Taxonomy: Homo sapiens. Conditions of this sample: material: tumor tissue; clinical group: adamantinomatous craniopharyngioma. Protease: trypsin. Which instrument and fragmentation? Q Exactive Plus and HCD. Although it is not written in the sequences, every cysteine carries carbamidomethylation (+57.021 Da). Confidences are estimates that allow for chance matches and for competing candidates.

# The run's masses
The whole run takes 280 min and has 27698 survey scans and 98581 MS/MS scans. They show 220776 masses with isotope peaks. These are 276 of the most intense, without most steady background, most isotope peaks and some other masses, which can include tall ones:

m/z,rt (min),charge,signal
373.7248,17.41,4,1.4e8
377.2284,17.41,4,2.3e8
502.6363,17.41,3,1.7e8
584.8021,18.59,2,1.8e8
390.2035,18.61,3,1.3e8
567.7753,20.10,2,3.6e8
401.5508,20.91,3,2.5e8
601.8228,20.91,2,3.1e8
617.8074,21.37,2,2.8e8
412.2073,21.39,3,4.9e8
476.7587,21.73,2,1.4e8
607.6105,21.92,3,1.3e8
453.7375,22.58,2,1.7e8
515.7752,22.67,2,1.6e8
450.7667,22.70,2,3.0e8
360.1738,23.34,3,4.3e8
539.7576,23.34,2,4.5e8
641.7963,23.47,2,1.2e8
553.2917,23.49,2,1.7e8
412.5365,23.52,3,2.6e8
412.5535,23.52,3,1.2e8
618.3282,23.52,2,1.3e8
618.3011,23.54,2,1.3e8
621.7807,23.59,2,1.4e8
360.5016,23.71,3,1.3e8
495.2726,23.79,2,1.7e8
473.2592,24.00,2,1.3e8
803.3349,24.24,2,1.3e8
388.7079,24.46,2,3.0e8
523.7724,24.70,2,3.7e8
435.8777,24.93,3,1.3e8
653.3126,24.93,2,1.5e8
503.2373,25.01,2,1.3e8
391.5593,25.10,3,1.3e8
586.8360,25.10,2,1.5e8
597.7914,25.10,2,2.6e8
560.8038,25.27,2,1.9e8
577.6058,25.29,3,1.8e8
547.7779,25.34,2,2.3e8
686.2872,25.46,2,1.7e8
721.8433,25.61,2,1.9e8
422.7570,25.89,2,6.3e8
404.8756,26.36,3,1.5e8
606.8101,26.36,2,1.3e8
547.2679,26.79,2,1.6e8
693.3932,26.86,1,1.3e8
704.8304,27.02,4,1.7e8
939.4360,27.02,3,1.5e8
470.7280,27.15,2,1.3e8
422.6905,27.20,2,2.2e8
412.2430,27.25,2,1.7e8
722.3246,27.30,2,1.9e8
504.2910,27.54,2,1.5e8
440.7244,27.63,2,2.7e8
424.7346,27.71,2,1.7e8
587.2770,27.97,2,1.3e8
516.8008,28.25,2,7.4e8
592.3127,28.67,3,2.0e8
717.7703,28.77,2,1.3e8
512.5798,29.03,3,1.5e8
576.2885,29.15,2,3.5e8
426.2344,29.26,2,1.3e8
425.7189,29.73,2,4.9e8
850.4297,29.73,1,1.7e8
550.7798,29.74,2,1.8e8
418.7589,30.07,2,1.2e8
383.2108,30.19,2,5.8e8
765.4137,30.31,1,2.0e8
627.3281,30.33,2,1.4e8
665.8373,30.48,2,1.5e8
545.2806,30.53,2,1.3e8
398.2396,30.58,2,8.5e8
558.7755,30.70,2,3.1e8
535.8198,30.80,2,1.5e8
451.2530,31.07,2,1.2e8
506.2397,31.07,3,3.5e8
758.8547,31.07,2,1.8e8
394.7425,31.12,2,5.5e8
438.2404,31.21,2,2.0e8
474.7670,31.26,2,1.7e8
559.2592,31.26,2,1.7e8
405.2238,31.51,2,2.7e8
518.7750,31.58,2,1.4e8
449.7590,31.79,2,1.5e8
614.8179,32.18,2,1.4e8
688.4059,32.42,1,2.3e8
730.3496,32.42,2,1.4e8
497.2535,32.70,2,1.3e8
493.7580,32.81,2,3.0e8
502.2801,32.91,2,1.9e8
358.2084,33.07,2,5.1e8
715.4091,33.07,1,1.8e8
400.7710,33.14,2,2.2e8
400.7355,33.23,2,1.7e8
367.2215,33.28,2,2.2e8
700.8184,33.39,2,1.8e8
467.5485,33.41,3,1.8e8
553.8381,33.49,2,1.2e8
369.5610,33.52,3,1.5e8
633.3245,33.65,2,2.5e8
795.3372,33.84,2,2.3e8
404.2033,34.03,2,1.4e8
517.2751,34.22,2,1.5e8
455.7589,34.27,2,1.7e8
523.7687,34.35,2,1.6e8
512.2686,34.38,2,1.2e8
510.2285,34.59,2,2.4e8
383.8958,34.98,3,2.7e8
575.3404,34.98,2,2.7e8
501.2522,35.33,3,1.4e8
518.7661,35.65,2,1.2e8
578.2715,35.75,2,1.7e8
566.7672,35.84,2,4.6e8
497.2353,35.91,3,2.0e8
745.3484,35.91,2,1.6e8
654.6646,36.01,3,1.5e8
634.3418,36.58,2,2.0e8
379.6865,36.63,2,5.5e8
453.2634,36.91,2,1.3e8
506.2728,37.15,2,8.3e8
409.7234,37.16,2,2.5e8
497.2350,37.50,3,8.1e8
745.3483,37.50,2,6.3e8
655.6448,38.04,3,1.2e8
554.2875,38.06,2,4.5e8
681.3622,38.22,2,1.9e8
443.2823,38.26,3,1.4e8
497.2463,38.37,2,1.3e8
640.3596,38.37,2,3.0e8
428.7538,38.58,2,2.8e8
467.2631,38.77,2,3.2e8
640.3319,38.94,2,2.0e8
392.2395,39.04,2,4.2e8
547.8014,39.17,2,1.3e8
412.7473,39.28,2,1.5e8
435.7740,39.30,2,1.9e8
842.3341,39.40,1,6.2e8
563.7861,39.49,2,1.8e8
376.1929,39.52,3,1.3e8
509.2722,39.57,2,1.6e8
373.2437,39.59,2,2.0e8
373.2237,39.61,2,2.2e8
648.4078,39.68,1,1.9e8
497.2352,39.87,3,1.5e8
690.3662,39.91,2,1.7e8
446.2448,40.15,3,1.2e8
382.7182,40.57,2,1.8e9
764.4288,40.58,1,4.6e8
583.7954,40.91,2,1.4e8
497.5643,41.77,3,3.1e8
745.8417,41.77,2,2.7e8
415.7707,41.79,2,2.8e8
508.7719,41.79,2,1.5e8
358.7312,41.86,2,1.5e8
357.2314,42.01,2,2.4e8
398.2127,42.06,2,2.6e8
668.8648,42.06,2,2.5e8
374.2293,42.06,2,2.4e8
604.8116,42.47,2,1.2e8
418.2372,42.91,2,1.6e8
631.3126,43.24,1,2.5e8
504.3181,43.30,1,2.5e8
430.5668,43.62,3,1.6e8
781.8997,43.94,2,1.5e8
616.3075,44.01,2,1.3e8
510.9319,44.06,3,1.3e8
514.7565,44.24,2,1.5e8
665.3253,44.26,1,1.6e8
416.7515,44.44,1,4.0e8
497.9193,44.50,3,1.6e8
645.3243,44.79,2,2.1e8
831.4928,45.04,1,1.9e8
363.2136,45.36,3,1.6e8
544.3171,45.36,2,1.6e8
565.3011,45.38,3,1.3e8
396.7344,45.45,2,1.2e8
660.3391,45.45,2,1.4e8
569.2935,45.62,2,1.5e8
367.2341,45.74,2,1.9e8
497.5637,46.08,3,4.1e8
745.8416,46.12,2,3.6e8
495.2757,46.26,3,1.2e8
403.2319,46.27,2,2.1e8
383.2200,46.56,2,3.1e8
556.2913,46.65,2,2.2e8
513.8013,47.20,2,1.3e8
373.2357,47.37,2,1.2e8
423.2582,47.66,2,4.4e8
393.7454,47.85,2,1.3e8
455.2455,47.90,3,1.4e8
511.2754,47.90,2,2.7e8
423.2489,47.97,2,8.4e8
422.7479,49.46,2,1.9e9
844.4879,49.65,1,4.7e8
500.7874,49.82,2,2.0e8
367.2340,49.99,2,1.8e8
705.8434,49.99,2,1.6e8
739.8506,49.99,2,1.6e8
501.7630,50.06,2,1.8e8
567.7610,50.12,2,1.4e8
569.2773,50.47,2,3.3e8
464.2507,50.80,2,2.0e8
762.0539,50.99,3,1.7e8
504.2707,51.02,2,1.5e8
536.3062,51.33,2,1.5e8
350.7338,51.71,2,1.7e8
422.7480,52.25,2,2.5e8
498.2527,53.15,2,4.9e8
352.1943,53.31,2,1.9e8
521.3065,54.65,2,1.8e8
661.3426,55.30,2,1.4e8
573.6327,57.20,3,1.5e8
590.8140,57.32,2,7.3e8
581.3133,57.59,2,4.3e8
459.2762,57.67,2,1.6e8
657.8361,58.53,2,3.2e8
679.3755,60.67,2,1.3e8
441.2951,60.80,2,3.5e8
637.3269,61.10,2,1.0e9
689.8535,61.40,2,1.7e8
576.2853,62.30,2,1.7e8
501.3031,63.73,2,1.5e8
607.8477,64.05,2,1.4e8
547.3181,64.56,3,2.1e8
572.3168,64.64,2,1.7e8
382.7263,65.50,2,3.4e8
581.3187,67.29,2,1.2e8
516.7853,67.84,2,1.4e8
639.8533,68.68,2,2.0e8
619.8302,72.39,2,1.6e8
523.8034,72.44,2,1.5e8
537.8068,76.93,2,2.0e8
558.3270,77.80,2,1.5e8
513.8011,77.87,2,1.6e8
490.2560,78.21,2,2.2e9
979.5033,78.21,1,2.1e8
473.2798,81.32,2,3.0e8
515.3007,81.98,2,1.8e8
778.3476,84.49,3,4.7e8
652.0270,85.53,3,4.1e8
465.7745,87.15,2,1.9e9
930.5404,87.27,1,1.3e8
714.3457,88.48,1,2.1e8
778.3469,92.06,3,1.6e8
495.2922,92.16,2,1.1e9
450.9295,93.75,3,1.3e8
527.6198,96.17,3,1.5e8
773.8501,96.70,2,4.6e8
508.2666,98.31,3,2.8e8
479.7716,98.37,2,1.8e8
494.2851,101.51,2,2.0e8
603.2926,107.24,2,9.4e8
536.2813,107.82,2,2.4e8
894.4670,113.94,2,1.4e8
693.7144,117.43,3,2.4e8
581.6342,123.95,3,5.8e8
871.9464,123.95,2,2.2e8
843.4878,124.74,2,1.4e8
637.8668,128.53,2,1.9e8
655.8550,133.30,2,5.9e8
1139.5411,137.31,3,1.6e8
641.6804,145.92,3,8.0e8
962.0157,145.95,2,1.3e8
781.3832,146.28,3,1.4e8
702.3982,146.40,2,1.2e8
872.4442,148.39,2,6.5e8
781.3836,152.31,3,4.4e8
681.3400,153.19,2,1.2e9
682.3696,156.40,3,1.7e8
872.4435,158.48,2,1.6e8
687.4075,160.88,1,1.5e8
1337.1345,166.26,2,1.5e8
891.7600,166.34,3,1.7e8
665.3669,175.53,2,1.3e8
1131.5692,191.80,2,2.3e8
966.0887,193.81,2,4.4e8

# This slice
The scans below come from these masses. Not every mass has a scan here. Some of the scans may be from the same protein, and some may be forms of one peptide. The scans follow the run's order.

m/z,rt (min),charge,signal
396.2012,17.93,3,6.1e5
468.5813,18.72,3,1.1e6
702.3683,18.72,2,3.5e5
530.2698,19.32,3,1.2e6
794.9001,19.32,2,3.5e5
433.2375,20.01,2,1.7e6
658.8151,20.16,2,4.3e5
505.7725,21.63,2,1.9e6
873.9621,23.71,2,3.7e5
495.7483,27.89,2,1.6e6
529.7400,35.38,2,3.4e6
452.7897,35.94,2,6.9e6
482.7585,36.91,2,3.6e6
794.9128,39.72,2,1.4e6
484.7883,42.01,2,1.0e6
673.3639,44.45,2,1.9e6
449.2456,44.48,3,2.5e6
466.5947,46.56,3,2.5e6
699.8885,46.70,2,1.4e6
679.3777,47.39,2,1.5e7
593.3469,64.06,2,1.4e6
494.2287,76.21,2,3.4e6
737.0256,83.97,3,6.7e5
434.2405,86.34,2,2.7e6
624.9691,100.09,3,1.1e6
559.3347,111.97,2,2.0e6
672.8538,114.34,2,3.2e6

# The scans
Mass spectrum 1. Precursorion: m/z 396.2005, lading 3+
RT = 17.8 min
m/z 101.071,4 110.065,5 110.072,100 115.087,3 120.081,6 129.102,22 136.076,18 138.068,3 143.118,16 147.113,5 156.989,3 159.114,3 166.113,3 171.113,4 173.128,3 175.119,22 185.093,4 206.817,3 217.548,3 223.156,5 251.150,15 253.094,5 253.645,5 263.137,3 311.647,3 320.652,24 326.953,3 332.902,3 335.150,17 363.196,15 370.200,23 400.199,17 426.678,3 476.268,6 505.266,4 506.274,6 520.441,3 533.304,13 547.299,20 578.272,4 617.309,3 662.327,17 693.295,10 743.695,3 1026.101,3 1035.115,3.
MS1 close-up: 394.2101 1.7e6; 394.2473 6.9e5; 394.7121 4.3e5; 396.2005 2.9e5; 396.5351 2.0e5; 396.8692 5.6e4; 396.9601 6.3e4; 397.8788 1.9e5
Suggested sequence: HLHHDAGIMR, 0.99
Peak assignments:
175.119	y1
476.268	y4
547.299	y5
662.327	y6
400.199	y7²⁺
251.150	b2
263.137	b4²⁺
320.652	b5²⁺
370.200	b3-H2O
311.647	b5-H2O²⁺
223.156	a2
143.118	int(GI-CO)
171.113	int(GI)
253.094	int(HD)
110.072	imm. H

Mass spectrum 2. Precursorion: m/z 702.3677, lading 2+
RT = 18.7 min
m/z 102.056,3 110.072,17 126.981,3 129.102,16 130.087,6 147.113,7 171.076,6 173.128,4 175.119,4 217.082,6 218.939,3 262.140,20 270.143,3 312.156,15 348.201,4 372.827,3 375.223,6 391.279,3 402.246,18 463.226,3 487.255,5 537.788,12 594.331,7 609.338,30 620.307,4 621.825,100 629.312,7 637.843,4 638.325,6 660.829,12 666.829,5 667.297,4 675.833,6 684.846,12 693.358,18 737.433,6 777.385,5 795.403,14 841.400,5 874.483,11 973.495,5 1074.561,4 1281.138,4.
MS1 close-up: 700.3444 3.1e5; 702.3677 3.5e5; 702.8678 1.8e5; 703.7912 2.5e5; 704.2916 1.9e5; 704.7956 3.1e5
Suggested sequence: ESIAEHKPHIDK, 0.99
Peak assignments:
147.113	y1
262.140	y2
375.223	y3
609.338	y5
737.433	y6
874.483	y7
1074.561	y9
537.788	y9²⁺
594.331	y10²⁺
637.843	y11²⁺
217.082	b2
667.297	b6
795.403	b7
629.312	b11²⁺
129.102	y1-H2O
130.087	y1-NH3
312.156	b3-H2O
777.385	b7-H2O
620.307	b11-H2O²⁺
102.056	a1
693.358	precursor-H2O²⁺
348.201	int(PHI)
110.072	imm. H

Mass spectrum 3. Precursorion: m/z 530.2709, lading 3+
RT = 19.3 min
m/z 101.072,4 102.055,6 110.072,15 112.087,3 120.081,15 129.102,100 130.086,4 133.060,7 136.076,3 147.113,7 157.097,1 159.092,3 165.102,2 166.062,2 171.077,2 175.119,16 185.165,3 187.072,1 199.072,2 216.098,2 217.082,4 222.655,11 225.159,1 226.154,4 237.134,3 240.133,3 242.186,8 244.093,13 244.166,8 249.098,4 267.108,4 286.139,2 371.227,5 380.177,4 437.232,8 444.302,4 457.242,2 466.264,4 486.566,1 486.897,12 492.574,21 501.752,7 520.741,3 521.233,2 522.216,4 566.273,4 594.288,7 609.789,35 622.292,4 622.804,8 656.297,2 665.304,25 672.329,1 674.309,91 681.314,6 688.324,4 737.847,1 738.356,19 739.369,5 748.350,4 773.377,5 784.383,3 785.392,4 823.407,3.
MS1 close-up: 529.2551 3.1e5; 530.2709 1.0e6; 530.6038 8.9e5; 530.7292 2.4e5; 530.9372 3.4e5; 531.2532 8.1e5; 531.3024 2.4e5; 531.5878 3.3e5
Suggested sequence: LKESEEANEDLRR, 0.99
Peak assignments:
175.119	y1
444.302	y3
222.655	y3²⁺
437.232	y7²⁺
501.752	y8²⁺
566.273	y9²⁺
609.789	y10²⁺
674.309	y11²⁺
738.356	y12²⁺
492.574	y12³⁺
242.186	b2
371.227	b3
785.392	y6-NH3
665.304	y11-H2O²⁺
225.159	b2-NH3
199.072	int(ES-H2O)
216.098	int(NE-CO)
217.082	int(ES)
244.093	int(NE)
102.055	imm. E
112.087	imm. R-NH3

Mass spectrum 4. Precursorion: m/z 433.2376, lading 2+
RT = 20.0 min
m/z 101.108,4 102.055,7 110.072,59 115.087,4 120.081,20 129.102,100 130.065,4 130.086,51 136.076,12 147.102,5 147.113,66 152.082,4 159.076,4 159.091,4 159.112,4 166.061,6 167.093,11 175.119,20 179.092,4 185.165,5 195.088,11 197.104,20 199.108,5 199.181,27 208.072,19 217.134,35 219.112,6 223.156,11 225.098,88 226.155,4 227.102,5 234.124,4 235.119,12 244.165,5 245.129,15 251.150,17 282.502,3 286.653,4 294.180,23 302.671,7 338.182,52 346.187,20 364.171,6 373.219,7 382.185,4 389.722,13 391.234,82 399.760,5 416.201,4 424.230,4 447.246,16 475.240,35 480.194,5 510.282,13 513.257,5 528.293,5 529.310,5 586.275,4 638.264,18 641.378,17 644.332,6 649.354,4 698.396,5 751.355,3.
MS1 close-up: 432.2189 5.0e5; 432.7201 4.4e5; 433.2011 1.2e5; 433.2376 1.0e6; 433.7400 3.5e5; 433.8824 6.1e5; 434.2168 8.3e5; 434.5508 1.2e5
Suggested sequence: SHLHPFK, 0.99
Peak assignments:
147.113	y1
294.180	y2
391.234	y3
528.293	y4
641.378	y5
389.722	y6²⁺
225.098	b2
338.182	b3
475.240	b4
286.653	b5²⁺
129.102	y1-H2O
130.086	y1-NH3
510.282	y4-H2O
197.104	a2
447.246	a4
424.230	precursor-H2O²⁺
217.134	int(PF-CO)
223.156	int(HL-CO)
235.119	int(HP)
245.129	int(PF)
251.150	int(HL)
382.185	int(HPF)
101.108	imm. K
110.072	imm. H
120.081	imm. F

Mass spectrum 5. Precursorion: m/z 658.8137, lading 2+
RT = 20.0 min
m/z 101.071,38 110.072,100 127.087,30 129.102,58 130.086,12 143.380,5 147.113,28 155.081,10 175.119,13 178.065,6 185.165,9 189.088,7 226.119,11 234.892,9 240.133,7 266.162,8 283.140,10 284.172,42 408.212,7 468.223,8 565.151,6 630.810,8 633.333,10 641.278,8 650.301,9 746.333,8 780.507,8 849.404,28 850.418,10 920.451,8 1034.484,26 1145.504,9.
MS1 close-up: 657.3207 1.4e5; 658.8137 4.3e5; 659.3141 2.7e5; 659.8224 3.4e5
Suggested sequence: GPQNATDSYVHK, 0.99
Peak assignments:
147.113	y1
284.172	y2
633.333	y5
849.404	y7
920.451	y8
1034.484	y9
155.081	b2
283.140	b3
468.223	b5
129.102	y1-H2O
130.086	y1-NH3
266.162	y2-H2O
1145.504	y10-NH3
127.087	a2
650.301	precursor-NH3²⁺
226.119	int(PQ)
101.071	imm. Q
110.072	imm. H

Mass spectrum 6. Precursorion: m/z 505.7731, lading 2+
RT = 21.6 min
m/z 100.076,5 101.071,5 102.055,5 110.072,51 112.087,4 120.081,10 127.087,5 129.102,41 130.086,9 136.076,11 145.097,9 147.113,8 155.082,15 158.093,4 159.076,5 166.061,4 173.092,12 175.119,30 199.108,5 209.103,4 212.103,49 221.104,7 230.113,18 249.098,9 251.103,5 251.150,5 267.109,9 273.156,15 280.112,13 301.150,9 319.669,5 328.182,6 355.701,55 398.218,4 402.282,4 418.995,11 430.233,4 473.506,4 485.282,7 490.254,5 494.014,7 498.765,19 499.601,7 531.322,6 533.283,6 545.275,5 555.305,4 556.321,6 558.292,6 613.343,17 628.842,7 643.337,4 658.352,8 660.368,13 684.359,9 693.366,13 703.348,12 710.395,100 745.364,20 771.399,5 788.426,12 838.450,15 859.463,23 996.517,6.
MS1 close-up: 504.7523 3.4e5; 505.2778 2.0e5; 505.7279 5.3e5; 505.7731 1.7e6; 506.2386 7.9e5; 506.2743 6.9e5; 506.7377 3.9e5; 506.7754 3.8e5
Suggested sequence: ATGAPGAGPGVR, 0.99
Peak assignments:
175.119	y1
485.282	y5
556.321	y6
613.343	y7
710.395	y8
355.701	y8²⁺
838.450	y10
173.092	b2
230.113	b3
301.150	b4
158.093	y1-NH3
693.366	y8-NH3
155.082	b2-H2O
212.103	b3-H2O
145.097	a2
273.156	a4
159.076	int(TG)
112.087	imm. R-NH3

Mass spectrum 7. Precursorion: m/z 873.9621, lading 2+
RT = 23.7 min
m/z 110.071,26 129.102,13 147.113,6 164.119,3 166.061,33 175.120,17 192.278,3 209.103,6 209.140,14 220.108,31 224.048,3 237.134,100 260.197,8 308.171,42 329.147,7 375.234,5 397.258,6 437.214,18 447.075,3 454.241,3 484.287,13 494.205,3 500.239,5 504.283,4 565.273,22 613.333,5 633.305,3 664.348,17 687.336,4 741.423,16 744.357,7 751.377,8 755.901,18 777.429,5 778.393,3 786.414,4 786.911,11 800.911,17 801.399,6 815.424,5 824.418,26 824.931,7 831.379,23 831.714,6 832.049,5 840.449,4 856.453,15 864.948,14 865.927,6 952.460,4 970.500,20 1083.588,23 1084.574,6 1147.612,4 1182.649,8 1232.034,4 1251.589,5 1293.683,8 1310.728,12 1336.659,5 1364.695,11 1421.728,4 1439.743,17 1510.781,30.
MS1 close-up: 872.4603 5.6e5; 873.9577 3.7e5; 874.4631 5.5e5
Suggested sequence: VHAEQVLNDKESHIK, 0.99
Peak assignments:
147.113	y1
260.197	y2
397.258	y3
484.287	y4
613.333	y5
741.423	y6
856.453	y7
970.500	y8
1083.588	y9
1182.649	y10
1310.728	y11
1439.743	y12
1510.781	y13
755.901	y13²⁺
824.418	y14²⁺
237.134	b2
308.171	b3
437.214	b4
565.273	b5
664.348	b6
777.429	b7
744.357	b13²⁺
800.911	b14²⁺
129.102	y1-H2O
1293.683	y11-NH3
1421.728	y12-H2O
815.424	y14-H2O²⁺
209.140	a2
864.948	precursor-H2O²⁺
209.103	int(HA)
329.147	int(AEQ)
110.071	imm. H

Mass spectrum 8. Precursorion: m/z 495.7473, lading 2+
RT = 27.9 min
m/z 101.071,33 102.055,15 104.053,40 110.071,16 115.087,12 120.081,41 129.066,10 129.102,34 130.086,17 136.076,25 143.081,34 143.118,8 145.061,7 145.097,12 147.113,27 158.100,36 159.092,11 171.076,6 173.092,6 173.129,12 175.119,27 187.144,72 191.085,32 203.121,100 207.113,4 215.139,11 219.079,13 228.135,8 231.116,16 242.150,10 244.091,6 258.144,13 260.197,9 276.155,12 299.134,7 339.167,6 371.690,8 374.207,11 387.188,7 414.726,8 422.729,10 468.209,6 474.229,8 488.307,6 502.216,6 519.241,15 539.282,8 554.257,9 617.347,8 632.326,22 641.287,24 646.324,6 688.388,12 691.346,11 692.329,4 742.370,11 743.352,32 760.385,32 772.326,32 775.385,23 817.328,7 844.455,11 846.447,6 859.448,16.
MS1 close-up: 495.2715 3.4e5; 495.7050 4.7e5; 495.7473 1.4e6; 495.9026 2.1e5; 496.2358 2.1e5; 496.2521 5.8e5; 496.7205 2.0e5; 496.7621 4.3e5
Suggested sequence: MVQLNEEK, 0.90
Peak assignments:
147.113	y1
276.155	y2
519.241	y4
632.326	y5
760.385	y6
859.448	y7
231.116	b2
129.102	y1-H2O
130.086	y1-NH3
258.144	y2-H2O
387.188	y3-H2O
502.216	y4-NH3
742.370	y6-H2O
743.352	y6-NH3
371.690	y6-H2O²⁺
203.121	a2
101.071	imm. Q
102.055	imm. E
104.053	imm. M

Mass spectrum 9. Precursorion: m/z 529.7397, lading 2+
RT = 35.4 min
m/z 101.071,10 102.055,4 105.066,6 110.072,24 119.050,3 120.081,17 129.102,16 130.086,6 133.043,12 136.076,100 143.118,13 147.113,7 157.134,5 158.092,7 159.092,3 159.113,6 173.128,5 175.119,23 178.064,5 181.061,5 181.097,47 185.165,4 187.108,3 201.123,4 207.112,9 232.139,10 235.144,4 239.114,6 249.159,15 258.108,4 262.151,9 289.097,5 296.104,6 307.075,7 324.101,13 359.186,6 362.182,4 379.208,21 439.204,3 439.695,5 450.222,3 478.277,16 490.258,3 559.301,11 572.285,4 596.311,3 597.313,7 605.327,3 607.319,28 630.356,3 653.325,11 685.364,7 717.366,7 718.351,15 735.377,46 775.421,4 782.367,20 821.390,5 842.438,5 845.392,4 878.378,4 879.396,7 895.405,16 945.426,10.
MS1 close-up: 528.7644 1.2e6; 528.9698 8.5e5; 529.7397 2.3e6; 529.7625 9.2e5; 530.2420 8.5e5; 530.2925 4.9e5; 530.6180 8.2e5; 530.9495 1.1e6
Suggested sequence: YCQEVFGR, 0.99
Peak assignments:
175.119	y1
232.139	y2
379.208	y3
478.277	y4
607.319	y5
735.377	y6
895.405	y7
324.101	b2
158.092	y1-NH3
362.182	y3-NH3
717.366	y6-H2O
718.351	y6-NH3
359.186	y6-H2O²⁺
878.378	y7-NH3
439.204	y7-H2O²⁺
439.695	y7-NH3²⁺
296.104	a2
258.108	int(QE)
289.097	int(CQ)
101.071	imm. Q
102.055	imm. E
120.081	imm. F
133.043	imm. C(cam)
136.076	imm. Y

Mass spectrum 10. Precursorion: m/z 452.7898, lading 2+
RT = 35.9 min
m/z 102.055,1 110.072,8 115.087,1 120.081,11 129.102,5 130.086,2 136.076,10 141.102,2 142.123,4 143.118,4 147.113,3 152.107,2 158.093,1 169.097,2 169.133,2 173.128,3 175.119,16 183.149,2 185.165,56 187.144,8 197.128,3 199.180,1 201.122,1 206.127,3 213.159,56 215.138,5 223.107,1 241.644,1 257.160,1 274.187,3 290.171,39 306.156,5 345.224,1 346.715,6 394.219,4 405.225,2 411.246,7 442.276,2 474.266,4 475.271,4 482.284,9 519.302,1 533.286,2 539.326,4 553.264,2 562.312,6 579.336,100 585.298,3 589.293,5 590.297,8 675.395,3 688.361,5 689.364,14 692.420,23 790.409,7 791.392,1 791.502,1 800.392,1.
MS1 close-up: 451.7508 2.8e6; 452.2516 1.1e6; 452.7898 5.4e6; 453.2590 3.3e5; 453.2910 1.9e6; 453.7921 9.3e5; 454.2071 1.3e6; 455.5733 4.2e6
Suggested sequence: LVIPAHVR, 0.99
Peak assignments:
175.119	y1
274.187	y2
411.246	y3
482.284	y4
241.644	y4²⁺
579.336	y5
290.171	y5²⁺
692.420	y6
346.715	y6²⁺
213.159	b2
158.093	y1-NH3
257.160	y2-NH3
394.219	y3-NH3
562.312	y5-NH3
675.395	y6-NH3
185.165	a2
141.102	int(PA-CO)
169.097	int(PA)
306.156	int(PAH)
405.225	int(PAHV)
110.072	imm. H

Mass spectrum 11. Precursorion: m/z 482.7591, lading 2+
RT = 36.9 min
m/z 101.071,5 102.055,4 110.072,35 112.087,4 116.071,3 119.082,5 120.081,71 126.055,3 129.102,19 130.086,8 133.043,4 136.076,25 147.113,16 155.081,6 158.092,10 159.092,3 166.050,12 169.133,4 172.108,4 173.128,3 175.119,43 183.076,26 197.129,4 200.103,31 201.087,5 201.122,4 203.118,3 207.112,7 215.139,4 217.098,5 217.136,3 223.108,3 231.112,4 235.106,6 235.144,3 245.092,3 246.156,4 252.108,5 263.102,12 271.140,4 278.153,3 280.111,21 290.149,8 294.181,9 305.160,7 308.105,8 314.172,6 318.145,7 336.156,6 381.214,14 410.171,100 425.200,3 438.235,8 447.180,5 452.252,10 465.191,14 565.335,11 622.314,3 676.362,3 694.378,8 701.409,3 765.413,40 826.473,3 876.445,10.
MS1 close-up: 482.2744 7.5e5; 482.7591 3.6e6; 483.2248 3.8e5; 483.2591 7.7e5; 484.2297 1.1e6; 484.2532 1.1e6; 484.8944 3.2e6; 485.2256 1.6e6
Suggested sequence: AQAELASFK, 0.99
Peak assignments:
147.113	y1
294.181	y2
381.214	y3
452.252	y4
565.335	y5
694.378	y6
765.413	y7
200.103	b2
271.140	b3
129.102	y1-H2O
130.086	y1-NH3
676.362	y6-H2O
876.445	y8-NH3
438.235	y8-H2O²⁺
183.076	b2-NH3
172.108	a2
314.172	int(AEL)
101.071	imm. Q
102.055	imm. E
120.081	imm. F

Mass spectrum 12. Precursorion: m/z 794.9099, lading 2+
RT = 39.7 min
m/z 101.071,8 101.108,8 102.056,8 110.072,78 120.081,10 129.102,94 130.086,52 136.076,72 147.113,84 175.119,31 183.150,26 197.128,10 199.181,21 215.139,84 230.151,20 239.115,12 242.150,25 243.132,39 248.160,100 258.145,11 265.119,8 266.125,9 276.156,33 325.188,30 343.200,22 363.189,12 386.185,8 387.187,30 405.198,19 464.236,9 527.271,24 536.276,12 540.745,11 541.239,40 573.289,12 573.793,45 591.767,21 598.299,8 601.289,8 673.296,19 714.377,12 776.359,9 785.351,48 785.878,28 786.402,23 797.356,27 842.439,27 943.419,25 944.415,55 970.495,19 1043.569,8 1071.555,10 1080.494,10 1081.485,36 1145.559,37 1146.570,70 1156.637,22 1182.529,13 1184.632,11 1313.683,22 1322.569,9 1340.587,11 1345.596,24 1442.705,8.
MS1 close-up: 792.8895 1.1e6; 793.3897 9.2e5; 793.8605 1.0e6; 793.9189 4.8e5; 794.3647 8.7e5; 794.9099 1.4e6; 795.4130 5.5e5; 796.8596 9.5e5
Suggested sequence: RDVETLQQTIEEK, 0.99
Peak assignments:
147.113	y1
276.156	y2
405.198	y3
601.289	b5
714.377	b6
842.439	b7
970.495	b8
1071.555	b9
536.276	b9²⁺
1184.632	b10
1313.683	b11
1442.705	b12
129.102	y1-H2O
130.086	y1-NH3
258.145	y2-H2O
387.187	y3-H2O
527.271	b9-H2O²⁺
1156.637	a10
786.402	precursor-NH3²⁺
325.188	int(TLQ-H2O)
343.200	int(TLQ)
101.071	imm. Q
101.108	imm. K
102.056	imm. E

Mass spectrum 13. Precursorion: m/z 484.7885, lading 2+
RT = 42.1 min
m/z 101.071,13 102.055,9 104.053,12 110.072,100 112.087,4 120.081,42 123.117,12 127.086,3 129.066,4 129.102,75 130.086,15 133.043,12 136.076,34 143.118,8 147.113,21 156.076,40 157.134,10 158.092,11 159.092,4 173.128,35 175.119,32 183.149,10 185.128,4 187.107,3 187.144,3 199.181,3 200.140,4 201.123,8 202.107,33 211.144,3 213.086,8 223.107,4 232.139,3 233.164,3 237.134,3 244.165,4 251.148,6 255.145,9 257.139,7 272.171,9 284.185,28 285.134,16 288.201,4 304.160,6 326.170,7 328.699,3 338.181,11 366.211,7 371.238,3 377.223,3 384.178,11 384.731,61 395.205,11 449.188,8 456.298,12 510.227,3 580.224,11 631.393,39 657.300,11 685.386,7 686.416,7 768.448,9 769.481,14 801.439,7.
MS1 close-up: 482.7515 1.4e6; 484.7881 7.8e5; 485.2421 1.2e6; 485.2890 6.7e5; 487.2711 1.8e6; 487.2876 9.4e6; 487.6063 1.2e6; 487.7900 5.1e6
Suggested sequence: TVHFIVPR, 0.95
Peak assignments:
175.119	y1
272.171	y2
371.238	y3
631.393	y5
768.448	y6
384.731	y6²⁺
201.123	b2
338.181	b3
158.092	y1-NH3
255.145	y2-NH3
173.128	a2
237.134	int(VH)
257.139	int(HF-CO)
285.134	int(HF)
110.072	imm. H
112.087	imm. R-NH3
120.081	imm. F

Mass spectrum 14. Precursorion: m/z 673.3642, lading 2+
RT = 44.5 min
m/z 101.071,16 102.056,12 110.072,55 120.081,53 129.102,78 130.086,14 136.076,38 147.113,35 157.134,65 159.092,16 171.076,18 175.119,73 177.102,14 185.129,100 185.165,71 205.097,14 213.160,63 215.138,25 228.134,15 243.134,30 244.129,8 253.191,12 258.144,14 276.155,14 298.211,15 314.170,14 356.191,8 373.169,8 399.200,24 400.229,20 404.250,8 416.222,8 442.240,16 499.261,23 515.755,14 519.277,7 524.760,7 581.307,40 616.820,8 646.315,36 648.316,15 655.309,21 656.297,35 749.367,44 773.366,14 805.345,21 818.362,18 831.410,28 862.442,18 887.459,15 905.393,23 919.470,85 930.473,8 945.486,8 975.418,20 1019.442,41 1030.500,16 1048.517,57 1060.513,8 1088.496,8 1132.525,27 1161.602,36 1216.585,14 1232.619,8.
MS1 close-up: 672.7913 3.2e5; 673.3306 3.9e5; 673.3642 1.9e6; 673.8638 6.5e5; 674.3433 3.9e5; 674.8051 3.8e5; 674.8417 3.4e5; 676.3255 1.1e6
Suggested sequence: LALEGLTEDKEK, 0.99
Peak assignments:
147.113	y1
276.155	y2
404.250	y3
519.277	y4
648.316	y5
749.367	y6
862.442	y7
919.470	y8
1048.517	y9
524.760	y9²⁺
1161.602	y10
581.307	y10²⁺
1232.619	y11
616.820	y11²⁺
185.129	b2
298.211	b3
129.102	y1-H2O
130.086	y1-NH3
258.144	y2-H2O
1030.500	y9-H2O
515.755	y9-H2O²⁺
157.134	a2
314.170	int(ALE)
373.169	int(EDK)
102.056	imm. E

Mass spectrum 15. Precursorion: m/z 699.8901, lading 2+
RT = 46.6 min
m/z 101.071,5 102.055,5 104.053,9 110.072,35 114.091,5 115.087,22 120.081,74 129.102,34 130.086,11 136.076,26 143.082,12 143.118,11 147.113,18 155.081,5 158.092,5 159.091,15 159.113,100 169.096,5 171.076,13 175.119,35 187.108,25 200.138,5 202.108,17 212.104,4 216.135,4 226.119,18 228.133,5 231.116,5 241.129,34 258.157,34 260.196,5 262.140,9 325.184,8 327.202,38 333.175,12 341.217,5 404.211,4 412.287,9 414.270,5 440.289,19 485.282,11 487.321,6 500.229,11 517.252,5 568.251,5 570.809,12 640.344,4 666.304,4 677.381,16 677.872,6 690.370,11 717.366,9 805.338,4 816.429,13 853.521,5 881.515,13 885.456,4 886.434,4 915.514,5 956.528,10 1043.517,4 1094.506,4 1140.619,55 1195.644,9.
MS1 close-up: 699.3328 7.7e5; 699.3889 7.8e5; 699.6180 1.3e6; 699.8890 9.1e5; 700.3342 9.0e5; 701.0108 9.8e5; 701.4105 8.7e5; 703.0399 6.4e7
Suggested sequence: TRPQVVSLPNMR as its M+1 isotope, 0.99
Peak assignments:
175.119	y1
517.252	y4
717.366	y6
816.429	y7
915.514	y8
1140.619	y10
570.809	y10²⁺
258.157	b2
881.515	b8
158.092	y1-NH3
500.229	y4-NH3
640.344	y11-NH3²⁺
241.129	b2-NH3
853.521	a8
690.370	precursor-H2O²⁺
325.184	int(PQV)
327.202	int(QVV)
101.071	imm. Q
104.053	imm. M

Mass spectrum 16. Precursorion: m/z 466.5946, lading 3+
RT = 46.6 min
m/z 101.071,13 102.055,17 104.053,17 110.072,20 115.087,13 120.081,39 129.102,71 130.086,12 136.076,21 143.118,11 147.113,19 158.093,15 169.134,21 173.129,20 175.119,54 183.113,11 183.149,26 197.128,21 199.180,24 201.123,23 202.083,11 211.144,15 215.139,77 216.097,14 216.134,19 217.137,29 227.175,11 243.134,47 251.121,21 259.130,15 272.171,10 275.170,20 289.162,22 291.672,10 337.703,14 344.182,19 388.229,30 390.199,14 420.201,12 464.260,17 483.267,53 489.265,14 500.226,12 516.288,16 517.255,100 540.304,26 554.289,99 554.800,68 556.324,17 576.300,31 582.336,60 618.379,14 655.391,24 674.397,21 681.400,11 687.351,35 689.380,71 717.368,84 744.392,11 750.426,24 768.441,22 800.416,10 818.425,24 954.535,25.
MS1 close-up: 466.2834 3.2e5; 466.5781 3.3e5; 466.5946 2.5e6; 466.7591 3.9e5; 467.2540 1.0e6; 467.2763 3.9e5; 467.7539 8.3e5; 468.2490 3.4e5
Suggested sequence: TRPQVVSLPNMR, 0.99
Peak assignments:
175.119	y1
420.201	y3
517.255	y4
259.130	y4²⁺
717.368	y6
483.267	b4
582.336	b5
291.672	b5²⁺
681.400	b6
768.441	b7
158.093	y1-NH3
500.226	y4-NH3
750.426	b7-H2O
101.071	imm. Q
104.053	imm. M
Probably co-isolated: ILSKPIEVQVGGR, charge 3, m/z 465.95; its peaks: b2 227.175, y3 289.162, y4 388.229, y5 516.288, y9 954.535

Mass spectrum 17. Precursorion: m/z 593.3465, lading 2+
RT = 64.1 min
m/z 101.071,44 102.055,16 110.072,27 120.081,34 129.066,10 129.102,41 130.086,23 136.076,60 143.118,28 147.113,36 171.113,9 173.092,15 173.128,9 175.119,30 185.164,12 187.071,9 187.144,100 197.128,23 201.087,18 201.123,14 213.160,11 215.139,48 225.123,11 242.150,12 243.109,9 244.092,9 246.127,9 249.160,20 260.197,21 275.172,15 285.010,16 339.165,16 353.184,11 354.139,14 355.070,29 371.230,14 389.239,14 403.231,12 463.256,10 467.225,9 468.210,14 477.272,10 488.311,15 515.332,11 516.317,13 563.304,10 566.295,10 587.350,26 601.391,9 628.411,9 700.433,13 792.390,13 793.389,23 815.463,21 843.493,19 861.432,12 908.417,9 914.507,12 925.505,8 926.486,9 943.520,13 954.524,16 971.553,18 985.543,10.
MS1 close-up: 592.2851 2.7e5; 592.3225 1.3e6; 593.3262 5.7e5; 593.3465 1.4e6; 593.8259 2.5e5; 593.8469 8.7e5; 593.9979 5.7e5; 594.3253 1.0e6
Suggested sequence: TLQNQLVELK, 0.99
Peak assignments:
147.113	y1
260.197	y2
389.239	y3
488.311	y4
601.391	y5
843.493	y7
971.553	y8
215.139	b2
926.486	b8
129.102	y1-H2O
130.086	y1-NH3
371.230	y3-H2O
954.524	y8-NH3
477.272	y8-H2O²⁺
197.128	b2-H2O
187.144	a2
101.071	imm. Q
102.055	imm. E

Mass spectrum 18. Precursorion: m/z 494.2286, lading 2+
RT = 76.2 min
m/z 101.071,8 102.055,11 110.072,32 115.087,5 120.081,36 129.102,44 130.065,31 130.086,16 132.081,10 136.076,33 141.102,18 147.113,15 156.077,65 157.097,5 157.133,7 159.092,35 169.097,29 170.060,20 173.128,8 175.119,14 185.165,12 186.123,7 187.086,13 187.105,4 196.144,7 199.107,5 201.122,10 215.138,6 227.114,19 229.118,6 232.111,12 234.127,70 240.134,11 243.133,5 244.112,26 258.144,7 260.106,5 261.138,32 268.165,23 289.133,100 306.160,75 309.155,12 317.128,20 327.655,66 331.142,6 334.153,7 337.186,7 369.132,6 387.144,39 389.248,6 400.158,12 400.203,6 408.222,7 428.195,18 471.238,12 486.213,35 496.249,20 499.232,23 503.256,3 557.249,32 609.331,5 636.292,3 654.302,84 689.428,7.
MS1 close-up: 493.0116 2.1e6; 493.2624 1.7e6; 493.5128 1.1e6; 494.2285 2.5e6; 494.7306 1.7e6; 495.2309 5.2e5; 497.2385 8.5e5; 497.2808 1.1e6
Suggested sequence: WFPAVCAH, 0.99
Peak assignments:
156.077	y1
227.114	y2
387.144	y3
486.213	y4
557.249	y5
654.302	y6
327.655	y6²⁺
334.153	b2
369.132	y3-H2O
306.160	a2
268.165	int(PAV)
331.142	int(AVC)
428.195	int(PAVC)
499.232	int(PAVCA)
110.072	imm. H
120.081	imm. F
159.092	imm. W

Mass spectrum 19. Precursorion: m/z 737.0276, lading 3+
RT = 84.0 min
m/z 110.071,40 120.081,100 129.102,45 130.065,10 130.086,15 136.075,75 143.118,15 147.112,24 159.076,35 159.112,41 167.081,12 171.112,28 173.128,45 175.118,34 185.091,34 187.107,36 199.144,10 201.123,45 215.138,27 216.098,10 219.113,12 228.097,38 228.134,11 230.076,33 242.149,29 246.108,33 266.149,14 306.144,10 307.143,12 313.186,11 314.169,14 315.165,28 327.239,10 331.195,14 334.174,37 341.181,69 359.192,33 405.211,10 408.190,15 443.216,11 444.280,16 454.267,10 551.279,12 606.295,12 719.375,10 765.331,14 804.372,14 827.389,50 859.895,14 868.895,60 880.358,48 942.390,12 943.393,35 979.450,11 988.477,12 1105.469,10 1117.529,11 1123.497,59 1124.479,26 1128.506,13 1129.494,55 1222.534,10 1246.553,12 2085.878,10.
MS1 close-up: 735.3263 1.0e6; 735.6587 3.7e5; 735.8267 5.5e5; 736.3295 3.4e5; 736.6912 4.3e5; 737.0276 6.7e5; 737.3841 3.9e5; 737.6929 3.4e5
Suggested sequence: TGSILPSVGSSVGSVN[+0.9840]GYHTCK as its M+1 isotope, 0.90
Peak assignments:
147.112	y1
307.143	y2
408.190	y3
765.331	y6
880.358	y7
868.895	y17²⁺
159.076	b2
246.108	b3
359.192	b4
129.102	y1-H2O
130.086	y1-NH3
1105.469	y10-H2O
859.895	y17-H2O²⁺
228.097	b3-H2O
341.181	b4-H2O
454.267	b5-H2O
331.195	a4
110.071	imm. H
136.075	imm. Y

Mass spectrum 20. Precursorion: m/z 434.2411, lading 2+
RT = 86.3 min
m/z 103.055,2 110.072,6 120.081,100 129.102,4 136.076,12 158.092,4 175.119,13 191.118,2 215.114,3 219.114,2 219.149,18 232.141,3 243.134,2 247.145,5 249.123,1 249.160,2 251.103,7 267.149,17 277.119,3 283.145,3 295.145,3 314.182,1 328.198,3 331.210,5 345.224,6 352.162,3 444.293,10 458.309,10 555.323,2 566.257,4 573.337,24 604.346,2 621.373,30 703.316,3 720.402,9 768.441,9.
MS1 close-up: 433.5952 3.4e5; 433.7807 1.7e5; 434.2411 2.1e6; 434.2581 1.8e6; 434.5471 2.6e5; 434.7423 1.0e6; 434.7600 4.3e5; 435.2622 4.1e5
Suggested sequence: FFELVGR, 0.99
Peak assignments:
175.119	y1
232.141	y2
331.210	y3
444.293	y4
573.337	y5
720.402	y6
295.145	b2
158.092	y1-NH3
215.114	y2-NH3
314.182	y3-NH3
555.323	y5-H2O
267.149	a2
243.134	int(EL)
249.123	int(FE-CO)
277.119	int(FE)
120.081	imm. F
Probably co-isolated: VFYIGLR, charge 2, m/z 434.26; its peaks: b2 247.145, y3 345.224, y4 458.309, y5 621.373, y6 768.441

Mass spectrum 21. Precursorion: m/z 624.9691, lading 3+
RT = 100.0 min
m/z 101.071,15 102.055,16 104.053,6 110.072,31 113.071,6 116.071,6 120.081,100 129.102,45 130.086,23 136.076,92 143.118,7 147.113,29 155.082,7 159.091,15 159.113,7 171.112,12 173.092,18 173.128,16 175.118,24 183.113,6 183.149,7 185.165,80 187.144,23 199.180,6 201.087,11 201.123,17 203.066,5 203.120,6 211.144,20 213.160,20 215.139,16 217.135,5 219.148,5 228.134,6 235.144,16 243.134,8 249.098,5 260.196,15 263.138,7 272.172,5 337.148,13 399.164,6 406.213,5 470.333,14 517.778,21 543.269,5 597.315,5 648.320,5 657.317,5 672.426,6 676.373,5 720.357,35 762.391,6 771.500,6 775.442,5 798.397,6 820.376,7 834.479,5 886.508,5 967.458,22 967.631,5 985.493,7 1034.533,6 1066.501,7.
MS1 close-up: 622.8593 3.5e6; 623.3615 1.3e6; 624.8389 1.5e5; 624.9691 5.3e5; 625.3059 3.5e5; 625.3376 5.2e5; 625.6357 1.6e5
Suggested sequence: VLSDYTQVFYNHMQK, 0.99
Peak assignments:
147.113	y1
406.213	y3
543.269	y4
657.317	y5
820.376	y6
967.458	y7
1066.501	y8
648.320	y10²⁺
213.160	b2
129.102	y1-H2O
130.086	y1-NH3
185.165	a2
173.128	int(LS-CO)
183.113	int(LS-H2O)
201.123	int(LS)
203.066	int(SD)
228.134	int(QV)
101.071	imm. Q
104.053	imm. M
110.072	imm. H
120.081	imm. F
136.076	imm. Y

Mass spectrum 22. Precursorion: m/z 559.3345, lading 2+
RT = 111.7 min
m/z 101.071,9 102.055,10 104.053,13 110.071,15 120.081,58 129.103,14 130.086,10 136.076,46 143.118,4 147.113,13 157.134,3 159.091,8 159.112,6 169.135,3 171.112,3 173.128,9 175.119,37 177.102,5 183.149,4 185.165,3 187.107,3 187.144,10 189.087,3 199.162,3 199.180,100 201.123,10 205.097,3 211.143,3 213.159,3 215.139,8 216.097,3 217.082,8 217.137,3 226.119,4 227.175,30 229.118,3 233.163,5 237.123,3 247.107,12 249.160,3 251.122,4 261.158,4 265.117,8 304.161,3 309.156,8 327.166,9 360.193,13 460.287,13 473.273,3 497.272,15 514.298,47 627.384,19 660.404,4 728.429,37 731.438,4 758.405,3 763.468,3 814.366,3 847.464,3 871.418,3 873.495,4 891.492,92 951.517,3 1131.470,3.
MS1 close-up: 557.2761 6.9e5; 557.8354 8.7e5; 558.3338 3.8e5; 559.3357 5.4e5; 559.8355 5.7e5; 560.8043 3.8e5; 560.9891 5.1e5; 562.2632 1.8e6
Suggested sequence: LIYTLPLER, 0.99
Peak assignments:
175.119	y1
304.161	y2
514.298	y4
627.384	y5
728.429	y6
891.492	y7
227.175	b2
497.272	y4-NH3
473.273	b4-H2O
199.180	a2
183.149	int(LP-CO)
187.144	int(TL-CO)
211.143	int(LP)
215.139	int(TL)
237.123	int(YT-CO)
247.107	int(YT-H2O)
265.117	int(YT)
102.055	imm. E
136.076	imm. Y

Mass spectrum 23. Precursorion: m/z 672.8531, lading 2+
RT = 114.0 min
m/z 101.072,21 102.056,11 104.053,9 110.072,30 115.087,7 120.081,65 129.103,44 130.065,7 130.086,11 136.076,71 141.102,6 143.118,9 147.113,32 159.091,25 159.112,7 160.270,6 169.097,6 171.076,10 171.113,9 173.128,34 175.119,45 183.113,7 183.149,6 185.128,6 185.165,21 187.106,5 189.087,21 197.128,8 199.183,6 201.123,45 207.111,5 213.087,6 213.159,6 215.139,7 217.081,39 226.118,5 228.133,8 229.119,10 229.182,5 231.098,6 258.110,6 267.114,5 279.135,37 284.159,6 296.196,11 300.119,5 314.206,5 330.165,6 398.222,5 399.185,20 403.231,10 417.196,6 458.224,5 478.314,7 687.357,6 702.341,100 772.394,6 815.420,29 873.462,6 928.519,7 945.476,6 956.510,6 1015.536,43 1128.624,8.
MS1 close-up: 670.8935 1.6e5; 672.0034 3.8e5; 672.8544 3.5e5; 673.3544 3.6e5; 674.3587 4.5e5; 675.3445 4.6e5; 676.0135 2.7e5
Suggested sequence: SEISLLPSDIDR, 0.99
Peak assignments:
175.119	y1
403.231	y3
702.341	y6
815.420	y7
928.519	y8
1015.536	y9
1128.624	y10
217.081	b2
330.165	b3
417.196	b4
399.185	b4-H2O
189.087	a2
296.196	int(ISL-H2O)
300.119	int(PSD)
314.206	int(ISL)
102.056	imm. E

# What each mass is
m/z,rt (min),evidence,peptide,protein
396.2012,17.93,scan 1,HLHHDAGIMR,GOLGB1
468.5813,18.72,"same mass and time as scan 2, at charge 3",ESIAEHKPHIDK,MACF1
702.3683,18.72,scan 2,ESIAEHKPHIDK,MACF1
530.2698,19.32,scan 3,LKESEEANEDLRR,GOLGB1
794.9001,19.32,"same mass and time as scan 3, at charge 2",LKESEEANEDLRR,GOLGB1
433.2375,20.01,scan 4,SHLHPFK,SULF1
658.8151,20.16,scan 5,GPQNATDSYVHK,PLRG1
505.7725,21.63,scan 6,ATGAPGAGPGVR,CYP27A1
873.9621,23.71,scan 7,VHAEQVLNDKESHIK,MIA2
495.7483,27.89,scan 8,MVQLNEEK,GOLGB1
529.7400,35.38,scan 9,YCQEVFGR,SYNE2 (or a close relative)
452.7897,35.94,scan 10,LVIPAHVR,LEFTY2
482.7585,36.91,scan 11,AQAELASFK,GOLGB1
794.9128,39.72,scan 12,RDVETLQQTIEEK,GOLGB1
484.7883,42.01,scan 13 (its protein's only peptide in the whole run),TVHFIVPR,MTMR6 (rests on one peptide)
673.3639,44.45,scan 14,LALEGLTEDKEK,GOLGB1
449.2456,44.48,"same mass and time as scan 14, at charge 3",LALEGLTEDKEK,GOLGB1
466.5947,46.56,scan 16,TRPQVVSLPNMR,LEFTY2 (or a close relative)
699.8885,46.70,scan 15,TRPQVVSLPNMR as its M+1 isotope,LEFTY2 (or a close relative)
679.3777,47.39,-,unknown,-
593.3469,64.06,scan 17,TLQNQLVELK,MACF1
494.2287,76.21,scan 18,WFPAVCAH,ADAR
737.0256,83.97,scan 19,TGSILPSVGSSVGSVN[+0.9840]GYHTCK as its M+1 isotope,MACF1
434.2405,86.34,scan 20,FFELVGR,HS3ST1
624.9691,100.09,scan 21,VLSDYTQVFYNHMQK,HS3ST1
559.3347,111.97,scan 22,LIYTLPLER,ABCA8
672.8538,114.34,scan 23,SEISLLPSDIDR,GPD2

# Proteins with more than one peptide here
- Scans 1, 3, 8, 11, 12 and 14: 6 peptides of Golgin subfamily B member 1 (GOLGB1, Q14789). These scans cover residues 887-899, 914-921, 1574-1585, 2073-2081, 2576-2588 and 2686-2695 of its 3259 residues.
- Scans 2, 17 and 19: 3 peptides of Microtubule-actin cross-linking factor 1, isoforms 1/2/3/4/5 (MACF1, Q9UPN3). These scans cover residues 4409-4430, 4877-4886 and 5828-5839 of its 7388 residues.
- Scans 10, 15 and 16: 2 peptides of Left-right determination factor 2 (LEFTY2, O00292). These scans cover residues 51-58 and 336-347 of its 366 residues. 1 of the peptides could also come from a close relative.
- Scans 20 and 21: 2 peptides of Heparan sulfate glucosamine 3-O-sulfotransferase 1 (HS3ST1, O14792). These scans cover residues 153-167 and 296-302 of its 307 residues.